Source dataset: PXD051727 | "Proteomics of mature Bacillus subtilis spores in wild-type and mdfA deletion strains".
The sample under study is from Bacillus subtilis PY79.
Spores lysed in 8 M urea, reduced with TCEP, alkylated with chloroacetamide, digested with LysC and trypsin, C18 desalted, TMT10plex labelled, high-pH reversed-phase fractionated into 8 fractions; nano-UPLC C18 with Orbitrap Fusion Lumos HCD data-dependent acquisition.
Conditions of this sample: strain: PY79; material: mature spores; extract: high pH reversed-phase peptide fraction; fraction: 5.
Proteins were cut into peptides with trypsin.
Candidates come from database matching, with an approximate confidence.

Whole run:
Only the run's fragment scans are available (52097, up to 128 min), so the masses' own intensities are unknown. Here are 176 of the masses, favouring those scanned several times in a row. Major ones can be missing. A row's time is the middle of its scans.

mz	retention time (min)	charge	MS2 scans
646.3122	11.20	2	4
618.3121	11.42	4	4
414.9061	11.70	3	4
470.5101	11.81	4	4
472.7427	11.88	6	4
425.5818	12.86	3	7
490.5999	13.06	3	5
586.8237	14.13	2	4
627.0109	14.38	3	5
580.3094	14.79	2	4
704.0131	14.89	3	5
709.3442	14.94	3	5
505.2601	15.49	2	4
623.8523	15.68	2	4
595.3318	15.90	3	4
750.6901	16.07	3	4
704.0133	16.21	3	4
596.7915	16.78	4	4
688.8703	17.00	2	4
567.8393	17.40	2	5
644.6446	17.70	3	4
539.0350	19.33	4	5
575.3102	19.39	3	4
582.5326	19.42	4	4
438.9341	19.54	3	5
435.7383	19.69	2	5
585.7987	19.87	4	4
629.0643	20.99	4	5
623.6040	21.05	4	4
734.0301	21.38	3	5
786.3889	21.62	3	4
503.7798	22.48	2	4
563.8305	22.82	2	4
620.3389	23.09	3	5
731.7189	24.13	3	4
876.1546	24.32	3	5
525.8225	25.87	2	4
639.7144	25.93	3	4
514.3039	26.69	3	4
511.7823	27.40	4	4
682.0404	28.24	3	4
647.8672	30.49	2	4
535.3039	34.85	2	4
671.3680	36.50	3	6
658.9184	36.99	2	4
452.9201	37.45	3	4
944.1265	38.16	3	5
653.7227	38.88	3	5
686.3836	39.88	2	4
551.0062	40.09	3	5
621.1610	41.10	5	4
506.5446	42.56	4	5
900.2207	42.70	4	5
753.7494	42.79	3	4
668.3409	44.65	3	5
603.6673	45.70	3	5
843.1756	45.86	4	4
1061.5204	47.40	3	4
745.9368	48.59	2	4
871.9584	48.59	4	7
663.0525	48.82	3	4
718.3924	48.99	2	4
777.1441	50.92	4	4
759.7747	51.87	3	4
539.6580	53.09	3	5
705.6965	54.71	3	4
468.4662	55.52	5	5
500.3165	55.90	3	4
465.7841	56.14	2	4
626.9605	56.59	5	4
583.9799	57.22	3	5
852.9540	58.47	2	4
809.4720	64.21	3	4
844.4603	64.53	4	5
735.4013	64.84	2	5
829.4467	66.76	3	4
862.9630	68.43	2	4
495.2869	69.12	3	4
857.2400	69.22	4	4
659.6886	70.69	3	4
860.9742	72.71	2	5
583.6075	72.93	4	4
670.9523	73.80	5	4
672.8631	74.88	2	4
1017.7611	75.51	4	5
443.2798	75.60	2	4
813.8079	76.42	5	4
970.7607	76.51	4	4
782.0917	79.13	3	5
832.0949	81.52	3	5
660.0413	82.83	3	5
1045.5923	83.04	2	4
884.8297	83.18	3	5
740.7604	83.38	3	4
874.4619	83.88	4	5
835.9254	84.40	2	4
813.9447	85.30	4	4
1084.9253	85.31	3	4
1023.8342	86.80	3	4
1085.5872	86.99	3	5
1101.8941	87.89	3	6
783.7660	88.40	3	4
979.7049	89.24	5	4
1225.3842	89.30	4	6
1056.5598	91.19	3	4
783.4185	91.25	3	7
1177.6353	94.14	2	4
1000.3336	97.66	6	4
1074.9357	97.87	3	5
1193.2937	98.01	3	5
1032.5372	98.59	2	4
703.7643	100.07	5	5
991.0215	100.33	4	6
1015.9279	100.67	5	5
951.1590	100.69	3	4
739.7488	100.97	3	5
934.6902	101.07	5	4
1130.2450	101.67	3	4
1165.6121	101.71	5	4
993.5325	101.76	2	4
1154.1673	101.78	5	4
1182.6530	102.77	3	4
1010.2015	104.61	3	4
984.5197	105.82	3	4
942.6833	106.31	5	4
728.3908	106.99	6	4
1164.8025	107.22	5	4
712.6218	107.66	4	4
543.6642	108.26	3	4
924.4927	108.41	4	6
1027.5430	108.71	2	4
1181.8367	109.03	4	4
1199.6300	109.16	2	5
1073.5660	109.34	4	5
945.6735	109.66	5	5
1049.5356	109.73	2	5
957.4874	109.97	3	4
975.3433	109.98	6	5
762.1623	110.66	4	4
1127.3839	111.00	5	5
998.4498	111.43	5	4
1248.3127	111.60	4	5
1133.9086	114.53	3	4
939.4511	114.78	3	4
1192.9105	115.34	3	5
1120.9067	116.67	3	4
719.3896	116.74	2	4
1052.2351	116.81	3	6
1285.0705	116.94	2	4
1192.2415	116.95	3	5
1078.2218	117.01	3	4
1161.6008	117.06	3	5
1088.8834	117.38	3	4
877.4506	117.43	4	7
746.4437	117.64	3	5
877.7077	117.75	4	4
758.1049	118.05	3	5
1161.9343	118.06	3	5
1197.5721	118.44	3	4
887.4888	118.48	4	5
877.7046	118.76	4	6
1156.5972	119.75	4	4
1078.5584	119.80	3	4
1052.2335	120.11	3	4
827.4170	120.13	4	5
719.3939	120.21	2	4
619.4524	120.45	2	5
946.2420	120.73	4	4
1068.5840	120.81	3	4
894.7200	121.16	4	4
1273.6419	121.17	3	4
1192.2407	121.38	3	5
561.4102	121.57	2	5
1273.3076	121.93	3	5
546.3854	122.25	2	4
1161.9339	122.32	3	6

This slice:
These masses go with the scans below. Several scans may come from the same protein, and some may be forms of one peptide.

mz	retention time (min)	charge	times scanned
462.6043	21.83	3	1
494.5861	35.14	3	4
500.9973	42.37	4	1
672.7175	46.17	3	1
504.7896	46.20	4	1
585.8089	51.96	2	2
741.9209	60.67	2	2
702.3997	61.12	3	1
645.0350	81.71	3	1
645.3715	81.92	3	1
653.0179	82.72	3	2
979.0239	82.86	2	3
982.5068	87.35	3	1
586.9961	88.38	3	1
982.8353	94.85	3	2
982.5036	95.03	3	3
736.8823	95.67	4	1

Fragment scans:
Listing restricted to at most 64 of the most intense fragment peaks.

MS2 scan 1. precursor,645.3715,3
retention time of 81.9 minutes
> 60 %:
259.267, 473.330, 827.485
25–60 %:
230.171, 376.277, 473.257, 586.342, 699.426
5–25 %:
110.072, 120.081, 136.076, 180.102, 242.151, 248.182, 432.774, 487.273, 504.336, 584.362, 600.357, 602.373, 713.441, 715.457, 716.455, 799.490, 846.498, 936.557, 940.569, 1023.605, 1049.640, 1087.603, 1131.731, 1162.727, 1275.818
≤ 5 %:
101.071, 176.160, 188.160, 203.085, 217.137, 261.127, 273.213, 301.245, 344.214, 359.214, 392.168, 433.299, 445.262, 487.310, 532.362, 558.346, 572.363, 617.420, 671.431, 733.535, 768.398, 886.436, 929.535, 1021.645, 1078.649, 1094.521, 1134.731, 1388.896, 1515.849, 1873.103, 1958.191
Sequence: (tmt)-NEILQLM(ox)MIEPK(tmt) via the M+1 peak
Probability: 99%
Other candidates: -
Source protein: Vegetative protein 296 (sufC, P80866)
Interpreted peaks:
101.071: imm(Q)
230.171: cleaved tag
242.151: int(LQ)
261.127: int(LM(ox))
344.214: b1
376.277: y1
392.168: int(LM(ox)M)
445.262: a2
473.257: b2
473.330: y2
558.346: a3
584.362: y3-H2O
586.342: b3
602.373: y3
671.431: a4
699.426: b4
715.457: y4
716.455: y4 isotope
799.490: a5
827.485: b5
846.498: y5
929.535: y6-CH4SO
940.569: b6
1023.605: b7-CH4SO
1087.603: b7

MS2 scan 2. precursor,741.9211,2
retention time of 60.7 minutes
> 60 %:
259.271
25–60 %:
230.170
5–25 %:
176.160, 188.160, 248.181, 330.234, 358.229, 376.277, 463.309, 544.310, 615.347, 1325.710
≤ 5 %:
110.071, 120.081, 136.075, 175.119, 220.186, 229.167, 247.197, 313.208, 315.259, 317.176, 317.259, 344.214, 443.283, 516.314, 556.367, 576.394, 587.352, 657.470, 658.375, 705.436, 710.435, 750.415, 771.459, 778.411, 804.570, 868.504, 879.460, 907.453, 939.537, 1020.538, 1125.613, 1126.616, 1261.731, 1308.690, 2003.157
Sequence: (tmt)-QWAYELSK(tmt)
Probability: 99%
Other candidates: -
Source protein: Succinate dehydrogenase iron-sulfur subunit (sdhB, P08066)
Interpreted peaks:
136.075: imm(Y)
230.170: cleaved tag
330.234: a1
344.214: y4-H2O++
358.229: b1
376.277: y1
463.309: y2
516.314: a2
544.310: b2
576.394: y3
587.352: a3
615.347: b3
705.436: y4
750.415: a4
778.411: b4
868.504: y5
879.460: a5
907.453: b5
939.537: y6
1020.538: b6
1125.613: y7

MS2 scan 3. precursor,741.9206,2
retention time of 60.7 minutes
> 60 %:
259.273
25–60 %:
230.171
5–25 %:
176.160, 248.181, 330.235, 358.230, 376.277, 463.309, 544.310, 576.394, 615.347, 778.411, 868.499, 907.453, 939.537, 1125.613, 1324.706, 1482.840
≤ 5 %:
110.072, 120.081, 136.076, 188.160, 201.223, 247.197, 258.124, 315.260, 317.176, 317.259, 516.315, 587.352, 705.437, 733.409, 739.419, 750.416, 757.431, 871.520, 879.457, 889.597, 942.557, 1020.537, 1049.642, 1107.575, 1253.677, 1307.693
Same precursor as scan 2 and at about the same time. Recurring here: that scan's b6, y1, y2, y3, y4, y5, y6 and y7.
Sequence: (tmt)-QWAYELSK(tmt)
Probability: 99%
Other candidates: -
Source protein: Succinate dehydrogenase iron-sulfur subunit (sdhB, P08066)
Interpreted peaks:
136.076: imm(Y)
230.171: cleaved tag
330.235: a1
358.230: b1
376.277: y1
463.309: y2
516.315: a2
544.310: b2
576.394: y3
587.352: a3
615.347: b3
705.437: y4
733.409: p-NH3++
750.416: a4
778.411: b4
868.499: y5
879.457: a5
907.453: b5
939.537: y6
1020.537: b6
1107.575: b7
1125.613: y7
1482.840: p

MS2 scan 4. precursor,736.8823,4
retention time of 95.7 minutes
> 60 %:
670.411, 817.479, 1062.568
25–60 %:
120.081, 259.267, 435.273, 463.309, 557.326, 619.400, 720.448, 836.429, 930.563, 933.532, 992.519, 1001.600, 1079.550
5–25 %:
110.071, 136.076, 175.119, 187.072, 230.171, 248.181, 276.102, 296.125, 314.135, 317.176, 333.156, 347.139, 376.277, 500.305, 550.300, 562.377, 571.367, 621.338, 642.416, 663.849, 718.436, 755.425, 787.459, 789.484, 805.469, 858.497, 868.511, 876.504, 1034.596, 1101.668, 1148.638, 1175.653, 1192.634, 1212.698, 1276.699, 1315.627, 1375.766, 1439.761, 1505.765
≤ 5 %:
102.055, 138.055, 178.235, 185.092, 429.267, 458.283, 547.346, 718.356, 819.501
Sequence: (tmt)-AQAGLFLAM(ox)QYPSEISGVTNADFLR
Probability: 99%
Other candidates: -
Source protein: Vegetative protein 296 (sufC, P80866)
Interpreted peaks:
102.055: imm(E)
120.081: imm(F)
136.076: imm(Y)
175.119: y1
185.092: int(PS)
187.072: int(AD)
230.171: cleaved tag
276.102: int(M(ox)Q)
296.125: int(PSE-H2O)
314.135: int(PSE)
347.139: int(AM(ox)Q)
429.267: b2
435.273: y3
500.305: b3
550.300: y4
557.326: b4
621.338: y5
642.416: a5
670.411: b5
718.356: y6-NH3
789.484: a6
817.479: b6
836.429: y7
930.563: b7
992.519: y9
1001.600: b8
1079.550: y10
1148.638: b9
1192.634: y11
1212.698: b10-CH4SO
1276.699: b10
1375.766: b11-CH4SO
1439.761: b11
1505.765: y14

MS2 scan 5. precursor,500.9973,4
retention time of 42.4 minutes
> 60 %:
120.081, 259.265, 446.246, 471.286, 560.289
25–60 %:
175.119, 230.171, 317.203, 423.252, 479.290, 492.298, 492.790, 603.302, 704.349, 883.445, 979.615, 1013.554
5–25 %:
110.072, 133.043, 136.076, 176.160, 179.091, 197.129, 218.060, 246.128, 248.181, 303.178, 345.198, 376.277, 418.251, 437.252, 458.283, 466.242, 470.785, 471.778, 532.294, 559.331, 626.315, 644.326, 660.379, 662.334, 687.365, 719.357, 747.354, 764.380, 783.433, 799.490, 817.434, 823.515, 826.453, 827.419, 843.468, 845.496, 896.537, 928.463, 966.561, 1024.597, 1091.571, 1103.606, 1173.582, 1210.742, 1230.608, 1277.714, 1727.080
Sequence: (tmt)-SENFGC(cam)LM(ox)ITHYQR
Probability: 90%
Other candidates: -
Source protein: Vegetative protein 296 (sufC, P80866)
Interpreted peaks:
110.072: imm(H)
120.081: imm(F)
133.043: imm(C(cam))
136.076: imm(Y)
175.119: y1
230.171: cleaved tag
303.178: y2
317.203: b1
418.251: a2
446.246: b2
466.242: y3
532.294: a3
560.289: b3
603.302: y4
704.349: y5
747.354: b5-NH3
764.380: b5
817.434: y6
1013.554: y8-CH4SO
1173.582: y9-CH4SO
1230.608: y10-CH4SO

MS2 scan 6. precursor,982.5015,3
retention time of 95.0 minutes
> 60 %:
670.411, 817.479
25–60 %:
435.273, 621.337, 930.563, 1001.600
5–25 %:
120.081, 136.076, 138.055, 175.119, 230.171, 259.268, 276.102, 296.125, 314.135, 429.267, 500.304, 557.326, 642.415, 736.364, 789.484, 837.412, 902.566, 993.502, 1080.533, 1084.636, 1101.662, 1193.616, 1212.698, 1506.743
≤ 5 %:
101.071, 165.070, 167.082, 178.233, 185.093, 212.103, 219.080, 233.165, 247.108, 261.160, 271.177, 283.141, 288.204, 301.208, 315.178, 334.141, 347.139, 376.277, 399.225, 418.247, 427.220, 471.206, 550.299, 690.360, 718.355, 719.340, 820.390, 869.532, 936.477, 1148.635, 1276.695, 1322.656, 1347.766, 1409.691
Relative to scan 4, this peptide measures about 0.98 Da heavier. Shared peaks include scan 4's b7, b8, b9, b10, y1, y3, y4 and y5. Shifted by that mass: that scan's y7 to 837.412, y9 to 993.502, y10 to 1080.533, y11 to 1193.616, y14 to 1506.743.
Sequence: (tmt)-AQAGLFLAM(ox)QYPSEISGVTN(deam)ADFLR
Probability: 99%
Other candidates: -
Source protein: Vegetative protein 296 (sufC, P80866)
Interpreted peaks:
101.071: imm(Q)
120.081: imm(F)
136.076: imm(Y)
167.082: int(PS-H2O)
175.119: y1
185.093: int(PS)
219.080: int(AM(ox))
230.171: cleaved tag
233.165: int(LF-CO)
261.160: int(LF)
271.177: y2-NH3
276.102: int(M(ox)Q)
288.204: y2
296.125: int(PSE-H2O)
301.208: b1
314.135: int(PSE)
334.141: int(ADF)
347.139: int(AM(ox)Q)
418.247: y3-NH3
427.220: int(PSEI)
429.267: b2
435.273: y3
500.304: b3
550.299: y4
557.326: b4
621.337: y5
642.415: a5
670.411: b5
718.355: y6-H2O
719.340: y6-NH3
736.364: y6
789.484: a6
817.479: b6
820.390: y7-NH3
837.412: y7
902.566: a7
930.563: b7
936.477: y8
993.502: y9
1001.600: b8
1080.533: y10
1084.636: b9-CH4SO
1148.635: b9
1193.616: y11
1212.698: b10-CH4SO
1276.695: b10
1322.656: y12
1409.691: y13
1506.743: y14

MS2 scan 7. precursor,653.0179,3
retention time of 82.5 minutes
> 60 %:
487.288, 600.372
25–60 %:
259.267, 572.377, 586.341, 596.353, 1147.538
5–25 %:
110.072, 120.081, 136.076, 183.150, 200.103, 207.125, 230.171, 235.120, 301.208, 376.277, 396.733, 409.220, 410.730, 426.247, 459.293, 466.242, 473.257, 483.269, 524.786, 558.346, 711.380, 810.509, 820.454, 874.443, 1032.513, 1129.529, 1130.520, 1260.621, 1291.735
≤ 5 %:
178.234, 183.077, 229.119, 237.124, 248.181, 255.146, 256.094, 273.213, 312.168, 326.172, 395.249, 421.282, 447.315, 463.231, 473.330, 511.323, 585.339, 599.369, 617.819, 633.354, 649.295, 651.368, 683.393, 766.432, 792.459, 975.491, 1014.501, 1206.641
Sequence: (tmt)-AWIPIDGTYDLGPGPR
Probability: 99%
Other candidates: -
Source protein: Succinate dehydrogenase iron-sulfur subunit (sdhB, P08066)
Interpreted peaks:
136.076: imm(Y)
229.119: int(ID)
230.171: cleaved tag
255.146: y2-NH3
273.213: a1
301.208: b1
312.168: y3-NH3
326.172: int(PID)
409.220: y4-NH3
426.247: y4
459.293: a2
466.242: y5-NH3
483.269: y5
487.288: b2
572.377: a3
596.353: y6
600.372: b3
711.380: y7
810.509: b5
874.443: y8
975.491: y9
1014.501: y10-H2O
1032.513: y10
1129.529: y11-H2O
1130.520: y11-NH3
1147.538: y11
1260.621: y12

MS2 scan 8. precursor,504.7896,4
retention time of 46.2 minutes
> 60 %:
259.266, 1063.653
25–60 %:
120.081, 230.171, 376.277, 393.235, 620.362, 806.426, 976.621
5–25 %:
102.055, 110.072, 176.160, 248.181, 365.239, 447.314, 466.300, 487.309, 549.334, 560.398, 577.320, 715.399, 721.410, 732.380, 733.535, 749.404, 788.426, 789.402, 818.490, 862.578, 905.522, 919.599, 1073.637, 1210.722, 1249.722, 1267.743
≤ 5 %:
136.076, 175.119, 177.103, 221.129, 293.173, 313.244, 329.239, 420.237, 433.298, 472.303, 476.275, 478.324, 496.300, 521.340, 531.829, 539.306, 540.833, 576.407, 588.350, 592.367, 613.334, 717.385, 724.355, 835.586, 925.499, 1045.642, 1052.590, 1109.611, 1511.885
Sequence: (tmt)-YLNEGFSGGEK(tmt)K(tmt)
Probability: 99%
Other candidates: -
Source protein: Vegetative protein 296 (sufC, P80866)
Interpreted peaks:
102.055: imm(E)
120.081: imm(F)
136.076: imm(Y)
230.171: cleaved tag
365.239: a1
376.277: y1
393.235: b1
478.324: a2
487.309: int(EK(tmt))
592.367: a3
620.362: b3
721.410: a4
732.380: b4-NH3
733.535: y2
749.404: b4
789.402: b5-NH3
806.426: b5
862.578: y3
919.599: y4
976.621: y5
1045.642: y6-H2O
1063.653: y6
1210.722: y7
1249.722: y8-H2O
1267.743: y8
Probable second peptide in the scan: (tmt)-VM(ox)HIAEVLNSR, charge 3, m/z 505.28; its peaks: y1 175.119, b2 476.275, y5 588.350, b3 613.334, y6 717.385, y7 788.426

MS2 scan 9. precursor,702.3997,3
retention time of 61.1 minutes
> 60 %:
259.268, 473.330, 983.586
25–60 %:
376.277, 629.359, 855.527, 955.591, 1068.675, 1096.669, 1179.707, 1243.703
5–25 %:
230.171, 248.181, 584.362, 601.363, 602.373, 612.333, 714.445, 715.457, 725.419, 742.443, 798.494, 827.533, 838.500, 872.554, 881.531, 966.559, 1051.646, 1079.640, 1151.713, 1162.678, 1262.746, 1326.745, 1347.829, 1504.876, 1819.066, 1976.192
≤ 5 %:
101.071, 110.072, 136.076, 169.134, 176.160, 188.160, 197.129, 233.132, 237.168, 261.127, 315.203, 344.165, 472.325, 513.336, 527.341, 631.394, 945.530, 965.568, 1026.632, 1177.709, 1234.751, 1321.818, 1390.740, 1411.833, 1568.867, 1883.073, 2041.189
Sequence: (tmt)-RNEILQLM(ox)M(ox)IEPK(tmt)
Probability: 99%
Other candidates: -
Source protein: Vegetative protein 296 (sufC, P80866)
Interpreted peaks:
101.071: imm(Q)
230.171: cleaved tag
233.132: int(LM(ox)-CO)
237.168: y2++
261.127: int(LM(ox))
376.277: y1
472.325: a2
473.330: y2
584.362: y3-H2O
601.363: a3
602.373: y3
612.333: b3-NH3
629.359: b3
714.445: a4
715.457: y4
725.419: b4-NH3
742.443: b4
798.494: y5-CH4SO
827.533: a5
838.500: b5-NH3
855.527: b5
945.530: y6-CH4SO
955.591: a6
965.568: b6-H2O
966.559: b6-NH3
983.586: b6
1068.675: a7
1079.640: b7-NH3
1096.669: b7
1179.707: b8-CH4SO
1243.703: b8
1326.745: b9-CH4SO
1390.740: b9
1568.867: b11-CH4SO

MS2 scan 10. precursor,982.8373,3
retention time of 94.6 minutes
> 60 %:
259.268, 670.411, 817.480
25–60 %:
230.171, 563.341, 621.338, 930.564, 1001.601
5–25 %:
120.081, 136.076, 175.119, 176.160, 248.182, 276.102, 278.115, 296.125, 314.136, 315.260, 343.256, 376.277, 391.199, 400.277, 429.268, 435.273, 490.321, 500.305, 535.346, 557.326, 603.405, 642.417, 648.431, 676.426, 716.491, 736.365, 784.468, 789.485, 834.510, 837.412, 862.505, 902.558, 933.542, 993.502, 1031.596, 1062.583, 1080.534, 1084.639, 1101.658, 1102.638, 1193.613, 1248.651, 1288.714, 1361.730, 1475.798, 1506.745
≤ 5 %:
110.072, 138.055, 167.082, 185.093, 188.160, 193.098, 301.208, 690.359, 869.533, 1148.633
Sequence: (tmt)-AQAGLFLAM(ox)QYPSEISGVTN(deam)ADFLR via the M+1 peak
Probability: 90%
Other candidates: -
Source protein: Vegetative protein 296 (sufC, P80866)
Interpreted peaks:
120.081: imm(F)
136.076: imm(Y)
167.082: int(PS-H2O)
175.119: y1
185.093: int(PS)
230.171: cleaved tag
276.102: int(M(ox)Q)
296.125: int(PSE-H2O)
301.208: b1
314.136: int(PSE)
429.268: b2
435.273: y3
500.305: b3
557.326: b4
621.338: y5
642.417: a5
670.411: b5
736.365: y6
789.485: a6
817.480: b6
837.412: y7
930.564: b7
993.502: y9
1001.601: b8
1080.534: y10
1084.639: b9-CH4SO
1148.633: b9
1193.613: y11
1506.745: y14

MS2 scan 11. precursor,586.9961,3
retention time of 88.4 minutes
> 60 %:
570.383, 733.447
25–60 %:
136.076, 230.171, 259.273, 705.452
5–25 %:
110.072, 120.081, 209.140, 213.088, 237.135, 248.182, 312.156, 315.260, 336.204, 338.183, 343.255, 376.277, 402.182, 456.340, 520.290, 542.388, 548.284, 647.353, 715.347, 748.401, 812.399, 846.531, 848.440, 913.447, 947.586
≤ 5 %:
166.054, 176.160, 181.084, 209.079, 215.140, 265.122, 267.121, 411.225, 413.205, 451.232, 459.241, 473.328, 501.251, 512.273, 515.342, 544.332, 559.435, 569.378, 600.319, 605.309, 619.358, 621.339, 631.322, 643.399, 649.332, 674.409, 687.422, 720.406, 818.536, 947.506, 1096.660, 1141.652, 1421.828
Sequence: (tmt)-LLNYITPDVVHVM(ox)
Probability: 99%
Other candidates: -
Source protein: Vegetative protein 296 (sufC, P80866)
Interpreted peaks:
110.072: imm(H)
136.076: imm(Y)
166.054: y1
209.140: int(VH-CO)
213.088: int(PD)
215.140: int(IT)
230.171: cleaved tag
237.135: int(VH)
265.122: y2
312.156: int(PDV)
315.260: a1
336.204: int(VVH)
338.183: y3-CH4SO
343.255: b1
402.182: y3
411.225: int(PDVV)
413.205: int(TPDV)
451.232: int(DVVH)
456.340: b2
501.251: y4
542.388: a3
548.284: int(PDVVH)
570.383: b3
600.319: y5
647.353: int(PDVVHV)
705.452: a4
715.347: y6
733.447: b4
748.401: y7-CH4SO
812.399: y7
818.536: a5
846.531: b5
913.447: y8
947.586: b6
1141.652: b8-H2O

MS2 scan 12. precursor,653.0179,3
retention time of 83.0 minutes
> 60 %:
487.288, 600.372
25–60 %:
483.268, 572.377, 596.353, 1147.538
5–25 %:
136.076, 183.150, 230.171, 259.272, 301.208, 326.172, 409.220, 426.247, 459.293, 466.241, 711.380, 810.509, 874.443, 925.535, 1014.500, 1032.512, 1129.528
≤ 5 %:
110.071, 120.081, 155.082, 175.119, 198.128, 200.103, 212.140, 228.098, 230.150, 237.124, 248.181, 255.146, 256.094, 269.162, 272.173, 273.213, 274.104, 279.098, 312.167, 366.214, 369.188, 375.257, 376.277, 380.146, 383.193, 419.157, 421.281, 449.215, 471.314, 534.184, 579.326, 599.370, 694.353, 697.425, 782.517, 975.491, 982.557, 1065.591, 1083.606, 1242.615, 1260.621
The same precursor as scan 7. Recurring here: that scan's y5, y6, y7, y8, y9, y10, y11 and y12.
Sequence: (tmt)-AWIPIDGTYDLGPGPR
Probability: 99%
Other candidates: -
Source protein: Succinate dehydrogenase iron-sulfur subunit (sdhB, P08066)
Interpreted peaks:
136.076: imm(Y)
155.082: int(GP)
175.119: y1
230.171: cleaved tag
255.146: y2-NH3
256.094: int(DGT-H2O)
272.173: y2
273.213: a1
274.104: int(DGT)
279.098: int(YD)
301.208: b1
312.167: y3-NH3
326.172: int(PID)
380.146: int(TYD)
383.193: int(PIDG)
409.220: y4-NH3
426.247: y4
459.293: a2
466.241: y5-NH3
483.268: y5
487.288: b2
572.377: a3
579.326: y6-NH3
596.353: y6
600.372: b3
694.353: y7-NH3
697.425: b4
711.380: y7
782.517: a5
810.509: b5
874.443: y8
925.535: b6
975.491: y9
982.557: b7
1014.500: y10-H2O
1032.512: y10
1065.591: b8-H2O
1083.606: b8
1129.528: y11-H2O
1147.538: y11
1242.615: y12-H2O
1260.621: y12

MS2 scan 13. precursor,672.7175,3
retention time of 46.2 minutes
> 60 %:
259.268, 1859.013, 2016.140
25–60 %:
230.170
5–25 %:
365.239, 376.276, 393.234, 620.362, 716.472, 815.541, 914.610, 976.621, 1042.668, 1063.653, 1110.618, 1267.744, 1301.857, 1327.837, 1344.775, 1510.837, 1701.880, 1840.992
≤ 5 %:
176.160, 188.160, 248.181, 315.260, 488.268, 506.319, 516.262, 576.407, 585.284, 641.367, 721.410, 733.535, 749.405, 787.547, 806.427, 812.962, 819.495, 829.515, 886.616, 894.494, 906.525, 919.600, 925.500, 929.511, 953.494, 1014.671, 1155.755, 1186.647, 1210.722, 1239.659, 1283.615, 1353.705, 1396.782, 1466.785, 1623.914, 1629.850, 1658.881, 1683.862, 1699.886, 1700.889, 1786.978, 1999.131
The same neutral mass as scan 8, in a different charge state and at about the same time. The peaks in common include scan 8's b5, y1, y2, y4, y5, y6, y7 and y8.
Sequence: (tmt)-YLNEGFSGGEK(tmt)K(tmt)
Probability: 99%
Other candidates: -
Source protein: Vegetative protein 296 (sufC, P80866)
Interpreted peaks:
230.170: cleaved tag
365.239: a1
376.276: y1
393.234: b1
506.319: b2
620.362: b3
721.410: a4
733.535: y2
749.405: b4
806.427: b5
919.600: y4
925.500: a6
953.494: b6
976.621: y5
1063.653: y6
1210.722: y7
1267.744: y8
1283.615: b10
1396.782: y9
1510.837: y10
1623.914: y11
2016.140: p

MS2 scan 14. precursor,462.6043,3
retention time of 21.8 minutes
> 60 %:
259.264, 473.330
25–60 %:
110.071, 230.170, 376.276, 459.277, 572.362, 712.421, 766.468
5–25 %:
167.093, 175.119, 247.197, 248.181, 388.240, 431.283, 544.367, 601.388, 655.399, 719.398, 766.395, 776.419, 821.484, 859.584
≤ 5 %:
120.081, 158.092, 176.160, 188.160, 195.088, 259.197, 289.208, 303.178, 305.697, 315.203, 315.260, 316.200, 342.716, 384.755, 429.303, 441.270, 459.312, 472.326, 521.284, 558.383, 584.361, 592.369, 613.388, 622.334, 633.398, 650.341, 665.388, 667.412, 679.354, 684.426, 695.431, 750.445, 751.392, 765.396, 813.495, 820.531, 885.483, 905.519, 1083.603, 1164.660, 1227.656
Sequence: (tmt)-SAAIM(ox)GHPK(tmt)
Probability: 99%
Other candidates: -
Source protein: Vegetative protein 296 (sufC, P80866)
Interpreted peaks:
110.071: imm(H)
167.093: int(GH-CO)
195.088: int(GH)
230.170: cleaved tag
289.208: a1
305.697: y3++
376.276: y1
388.240: b2
431.283: a3
441.270: b3-H2O
459.277: b3
473.330: y2
544.367: a4
572.362: b4
655.399: b5-CH4SO
667.412: y4
712.421: b6-CH4SO
719.398: b5
750.445: y5-CH4SO
776.419: b6

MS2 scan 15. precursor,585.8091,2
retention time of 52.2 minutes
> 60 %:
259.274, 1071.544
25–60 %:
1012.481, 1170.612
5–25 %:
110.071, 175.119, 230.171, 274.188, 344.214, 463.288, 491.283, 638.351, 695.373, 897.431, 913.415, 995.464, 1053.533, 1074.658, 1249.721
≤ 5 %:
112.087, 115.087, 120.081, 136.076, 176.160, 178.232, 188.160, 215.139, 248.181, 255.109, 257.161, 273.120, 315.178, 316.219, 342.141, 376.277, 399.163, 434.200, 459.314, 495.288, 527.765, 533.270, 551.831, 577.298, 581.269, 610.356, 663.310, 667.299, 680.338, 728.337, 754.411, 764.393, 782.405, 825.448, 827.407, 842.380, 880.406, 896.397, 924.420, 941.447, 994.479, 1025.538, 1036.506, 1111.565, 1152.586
Sequence: (tmt)-NFFGSDRV
Probability: 99%
Other candidates: -
Source protein: Succinate dehydrogenase iron-sulfur subunit (sdhB, P08066)
Interpreted peaks:
112.087: imm(R-NH3)
120.081: imm(F)
230.171: cleaved tag
257.161: y2-NH3
274.188: y2
316.219: a1
344.214: b1
463.288: a2
491.283: b2
533.270: y5
577.298: p-NH3++
610.356: a3
638.351: b3
663.310: y6-NH3
680.338: y6
695.373: b4
754.411: a5
764.393: b5-H2O
782.405: b5
827.407: y7
880.406: b6-NH3
897.431: b6
1025.538: a7
1036.506: b7-NH3
1053.533: b7
1170.612: p

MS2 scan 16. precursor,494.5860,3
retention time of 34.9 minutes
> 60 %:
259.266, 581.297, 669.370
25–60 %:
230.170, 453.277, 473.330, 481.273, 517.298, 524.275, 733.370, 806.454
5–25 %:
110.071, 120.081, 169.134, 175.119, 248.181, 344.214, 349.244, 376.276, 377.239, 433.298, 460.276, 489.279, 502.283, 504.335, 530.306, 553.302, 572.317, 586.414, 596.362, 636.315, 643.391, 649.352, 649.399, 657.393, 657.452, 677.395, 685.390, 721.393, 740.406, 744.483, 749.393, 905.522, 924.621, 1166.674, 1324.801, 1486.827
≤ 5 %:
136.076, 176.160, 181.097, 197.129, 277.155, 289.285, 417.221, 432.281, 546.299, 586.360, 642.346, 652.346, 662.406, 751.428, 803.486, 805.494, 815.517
Sequence: (tmt)-FM(ox)GPAPM(ox)SQVR
Probability: 99%
Other candidates: -
Source protein: Succinate dehydrogenase iron-sulfur subunit (sdhB, P08066)
Interpreted peaks:
120.081: imm(F)
175.119: y1
230.170: cleaved tag
349.244: a1
377.239: b1
460.276: b2-CH4SO
489.279: y4
517.298: b3-CH4SO
524.275: b2
553.302: a3
572.317: y5-CH4SO
581.297: b3
636.315: y5
669.370: y6-CH4SO
685.390: b5-CH4SO
721.393: a5
733.370: y6
740.406: y7-CH4SO
749.393: b5

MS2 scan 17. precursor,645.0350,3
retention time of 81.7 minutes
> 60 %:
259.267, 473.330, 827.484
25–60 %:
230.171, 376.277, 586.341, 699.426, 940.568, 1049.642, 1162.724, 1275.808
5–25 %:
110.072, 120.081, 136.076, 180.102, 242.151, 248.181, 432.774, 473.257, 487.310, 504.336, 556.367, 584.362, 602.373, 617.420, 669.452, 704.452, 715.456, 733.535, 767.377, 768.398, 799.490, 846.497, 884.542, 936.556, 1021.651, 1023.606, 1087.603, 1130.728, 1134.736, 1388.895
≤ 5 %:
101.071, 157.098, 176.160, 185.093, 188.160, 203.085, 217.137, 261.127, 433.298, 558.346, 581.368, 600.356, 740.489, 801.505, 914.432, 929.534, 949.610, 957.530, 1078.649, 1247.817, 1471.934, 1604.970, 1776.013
Against scan 9, this peptide measures about 172.09 Da lighter. Shared peaks include scan 9's y1, y2, y3 and y4.
Sequence: (tmt)-NEILQLM(ox)MIEPK(tmt)
Probability: 99%
Other candidates: -
Source protein: Vegetative protein 296 (sufC, P80866)
Interpreted peaks:
101.071: imm(Q)
230.171: cleaved tag
242.151: int(LQ)
261.127: int(LM(ox))
376.277: y1
473.257: b2
473.330: y2
558.346: a3
584.362: y3-H2O
586.341: b3
602.373: y3
699.426: b4
715.456: y4
799.490: a5
827.484: b5
846.497: y5
929.534: y6-CH4SO
940.568: b6
1023.606: b7-CH4SO
1087.603: b7

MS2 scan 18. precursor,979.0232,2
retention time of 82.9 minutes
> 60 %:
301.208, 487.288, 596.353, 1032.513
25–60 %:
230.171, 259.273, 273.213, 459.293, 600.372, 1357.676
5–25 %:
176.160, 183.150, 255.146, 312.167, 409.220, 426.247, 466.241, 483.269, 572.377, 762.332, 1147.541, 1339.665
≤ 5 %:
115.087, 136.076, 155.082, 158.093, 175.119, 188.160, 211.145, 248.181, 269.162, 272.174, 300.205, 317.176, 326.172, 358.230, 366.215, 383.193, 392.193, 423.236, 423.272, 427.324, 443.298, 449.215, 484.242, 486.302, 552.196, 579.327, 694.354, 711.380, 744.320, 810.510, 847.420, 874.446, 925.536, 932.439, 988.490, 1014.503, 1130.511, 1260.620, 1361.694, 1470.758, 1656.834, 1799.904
The same neutral mass as scan 7, at another charge and at about the same time. Shared peaks include that scan's y4, y5, y6, y7, y8, y10, y11 and y12.
Sequence: (tmt)-AWIPIDGTYDLGPGPR
Probability: 99%
Other candidates: -
Source protein: Succinate dehydrogenase iron-sulfur subunit (sdhB, P08066)
Interpreted peaks:
136.076: imm(Y)
155.082: int(GP)
158.093: y1-NH3
175.119: y1
183.150: int(IP-CO)
211.145: int(IP)
230.171: cleaved tag
255.146: y2-NH3
272.174: y2
273.213: a1
301.208: b1
312.167: y3-NH3
326.172: int(PID)
383.193: int(PIDG)
409.220: y4-NH3
426.247: y4
459.293: a2
466.241: y5-NH3
483.269: y5
484.242: int(PIDGT)
487.288: b2
572.377: a3
579.327: y6-NH3
596.353: y6
600.372: b3
694.354: y7-NH3
711.380: y7
810.510: b5
874.446: y8
925.536: b6
1014.503: y10-H2O
1032.513: y10
1130.511: y11-NH3
1147.541: y11
1260.620: y12
1339.665: y13-H2O
1357.676: y13
1361.694: b10
1470.758: y14
1656.834: y15

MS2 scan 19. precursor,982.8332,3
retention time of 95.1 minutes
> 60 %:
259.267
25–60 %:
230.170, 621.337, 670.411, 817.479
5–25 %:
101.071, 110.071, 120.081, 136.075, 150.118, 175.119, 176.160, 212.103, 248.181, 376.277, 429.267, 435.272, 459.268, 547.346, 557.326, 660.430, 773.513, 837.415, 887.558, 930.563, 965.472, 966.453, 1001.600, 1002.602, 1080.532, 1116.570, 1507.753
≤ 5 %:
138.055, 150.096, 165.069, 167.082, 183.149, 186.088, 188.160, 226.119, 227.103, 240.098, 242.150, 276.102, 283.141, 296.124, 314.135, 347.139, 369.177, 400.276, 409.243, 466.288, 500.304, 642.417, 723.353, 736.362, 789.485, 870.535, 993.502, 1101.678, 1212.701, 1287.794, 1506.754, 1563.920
Sequence: (tmt)-AQAGLFLAM(ox)QYPSEISGVTN(deam)ADFLR via the M+1 peak
Probability: 75%
Other candidates: (tmt)-AQAGLFLAM(ox)Q(deam)YPSEISGVTN(deam)ADFLR, 10%
Source protein: Vegetative protein 296 (sufC, P80866)
Interpreted peaks under the best match:
101.071: imm(Q)
120.081: imm(F)
136.075: imm(Y)
175.119: y1
230.170: cleaved tag
242.150: int(AGL)
296.124: int(PSE-H2O)
314.135: int(PSE)
347.139: int(AM(ox)Q)
429.267: b2
435.272: y3
500.304: b3
557.326: b4
621.337: y5
642.417: a5
670.411: b5
736.362: y6
789.485: a6
817.479: b6
837.415: y7
930.563: b7
993.502: y9
1001.600: b8
1002.602: b8 isotope
1080.532: y10
1212.701: b10-CH4SO
1506.754: y14
1507.753: y14 isotope

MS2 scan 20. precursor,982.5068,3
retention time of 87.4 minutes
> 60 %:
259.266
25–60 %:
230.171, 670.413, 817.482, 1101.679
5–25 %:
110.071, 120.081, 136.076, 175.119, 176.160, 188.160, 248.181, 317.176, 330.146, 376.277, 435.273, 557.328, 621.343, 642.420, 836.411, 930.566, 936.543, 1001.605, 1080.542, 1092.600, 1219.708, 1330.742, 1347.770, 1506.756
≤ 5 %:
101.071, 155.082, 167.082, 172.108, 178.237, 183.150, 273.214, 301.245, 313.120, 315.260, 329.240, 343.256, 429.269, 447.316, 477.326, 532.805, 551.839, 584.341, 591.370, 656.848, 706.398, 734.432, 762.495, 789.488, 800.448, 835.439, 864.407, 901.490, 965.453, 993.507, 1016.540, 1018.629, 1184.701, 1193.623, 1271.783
Same precursor as scan 6, but 8 min earlier. Shared peaks include that scan's b8, y1, y3, y5, y9, y10, y11 and y14.
Sequence: (tmt)-AQAGLFLAM(ox)QYPSEISGVTN(deam)ADFLR
Probability: 95%
Other candidates: -
Source protein: Vegetative protein 296 (sufC, P80866)
Interpreted peaks:
101.071: imm(Q)
120.081: imm(F)
136.076: imm(Y)
175.119: y1
230.171: cleaved tag
273.214: a1
429.269: b2
435.273: y3
557.328: b4
621.343: y5
642.420: a5
670.413: b5
789.488: a6
800.448: b6-NH3
817.482: b6
930.566: b7
993.507: y9
1001.605: b8
1080.542: y10
1193.623: y11
1506.756: y14

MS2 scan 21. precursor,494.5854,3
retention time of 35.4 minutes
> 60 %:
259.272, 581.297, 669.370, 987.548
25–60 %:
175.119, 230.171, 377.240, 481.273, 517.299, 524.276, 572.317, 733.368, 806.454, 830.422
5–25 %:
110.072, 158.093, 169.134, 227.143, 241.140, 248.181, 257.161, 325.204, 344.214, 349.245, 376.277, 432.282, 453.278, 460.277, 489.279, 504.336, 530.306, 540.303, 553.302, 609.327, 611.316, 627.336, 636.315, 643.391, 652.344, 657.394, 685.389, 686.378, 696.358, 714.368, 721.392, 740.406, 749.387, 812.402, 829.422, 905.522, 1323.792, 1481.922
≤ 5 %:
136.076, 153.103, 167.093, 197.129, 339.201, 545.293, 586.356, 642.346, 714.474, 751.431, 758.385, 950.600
Same precursor as scan 16 and at about the same time. Shared peaks include that scan's b1, b2, b3, b5, y1, y4, y5 and y6.
Sequence: (tmt)-FM(ox)GPAPM(ox)SQVR
Probability: 99%
Other candidates: -
Source protein: Succinate dehydrogenase iron-sulfur subunit (sdhB, P08066)
Interpreted peaks:
158.093: y1-NH3
175.119: y1
230.171: cleaved tag
257.161: y2-NH3
349.245: a1
377.240: b1
460.277: b2-CH4SO
489.279: y4
517.299: b3-CH4SO
524.276: b2
553.302: a3
572.317: y5-CH4SO
581.297: b3
636.315: y5
669.370: y6-CH4SO
685.389: b5-CH4SO
721.392: a5
733.368: y6
740.406: y7-CH4SO
749.387: b5

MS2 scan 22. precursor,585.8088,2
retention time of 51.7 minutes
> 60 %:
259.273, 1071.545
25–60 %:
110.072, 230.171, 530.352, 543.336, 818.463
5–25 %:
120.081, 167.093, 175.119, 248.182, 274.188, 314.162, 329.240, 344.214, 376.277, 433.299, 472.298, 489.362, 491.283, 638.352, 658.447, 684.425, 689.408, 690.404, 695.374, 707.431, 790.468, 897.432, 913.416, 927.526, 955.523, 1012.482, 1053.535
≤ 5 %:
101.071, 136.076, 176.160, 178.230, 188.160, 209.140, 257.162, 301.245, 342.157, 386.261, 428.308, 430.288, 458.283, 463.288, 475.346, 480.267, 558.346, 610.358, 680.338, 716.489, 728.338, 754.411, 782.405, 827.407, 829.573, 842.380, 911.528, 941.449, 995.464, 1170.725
The same precursor as scan 15. The peaks in common include that scan's b3, b4, b5, b6, b7, y2, y6 and y7.
Sequence: (tmt)-NFFGSDRV
Probability: 90%
Other candidates: -
Source protein: Succinate dehydrogenase iron-sulfur subunit (sdhB, P08066)
Interpreted peaks:
120.081: imm(F)
230.171: cleaved tag
257.162: y2-NH3
274.188: y2
344.214: b1
463.288: a2
491.283: b2
610.358: a3
638.352: b3
680.338: y6
695.374: b4
754.411: a5
782.405: b5
827.407: y7
897.432: b6
1053.535: b7

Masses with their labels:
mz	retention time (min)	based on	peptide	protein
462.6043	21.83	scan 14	(tmt)-SAAIM(ox)GHPK(tmt)	sufC
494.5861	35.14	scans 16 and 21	(tmt)-FM(ox)GPAPM(ox)SQVR	sdhB
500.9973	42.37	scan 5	(tmt)-SENFGC(cam)LM(ox)ITHYQR	sufC
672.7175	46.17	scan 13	(tmt)-YLNEGFSGGEK(tmt)K(tmt)	sufC
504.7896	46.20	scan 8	(tmt)-YLNEGFSGGEK(tmt)K(tmt)	sufC
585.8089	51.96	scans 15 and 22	(tmt)-NFFGSDRV	sdhB
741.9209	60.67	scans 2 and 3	(tmt)-QWAYELSK(tmt)	sdhB
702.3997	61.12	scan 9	(tmt)-RNEILQLM(ox)M(ox)IEPK(tmt)	sufC
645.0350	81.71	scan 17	(tmt)-NEILQLM(ox)MIEPK(tmt)	sufC
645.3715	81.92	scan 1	(tmt)-NEILQLM(ox)MIEPK(tmt) via the M+1 peak	sufC
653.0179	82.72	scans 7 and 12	(tmt)-AWIPIDGTYDLGPGPR	sdhB
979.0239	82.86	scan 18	(tmt)-AWIPIDGTYDLGPGPR	sdhB
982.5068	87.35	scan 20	(tmt)-AQAGLFLAM(ox)QYPSEISGVTN(deam)ADFLR	sufC
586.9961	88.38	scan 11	(tmt)-LLNYITPDVVHVM(ox)	sufC
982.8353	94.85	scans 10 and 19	(tmt)-AQAGLFLAM(ox)QYPSEISGVTN(deam)ADFLR via the M+1 peak	sufC
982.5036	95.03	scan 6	(tmt)-AQAGLFLAM(ox)QYPSEISGVTN(deam)ADFLR	sufC
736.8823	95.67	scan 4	(tmt)-AQAGLFLAM(ox)QYPSEISGVTNADFLR	sufC

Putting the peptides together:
- Scans 1, 4, 5, 6, 8, 9, 10, 11, 13, 14, 17, 19 and 20: 7 peptides of Vegetative protein 296 (sufC, P80866). These scans cover residues 48-56, 80-104, 143-167 and 195-221 of its 261 residues.
- Scans 2, 3, 7, 12, 15, 16, 18, 21 and 22: 4 peptides of Succinate dehydrogenase iron-sulfur subunit (sdhB, P08066). These scans cover residues 125-140, 147-154, 174-184 and 246-253 of its 253 residues.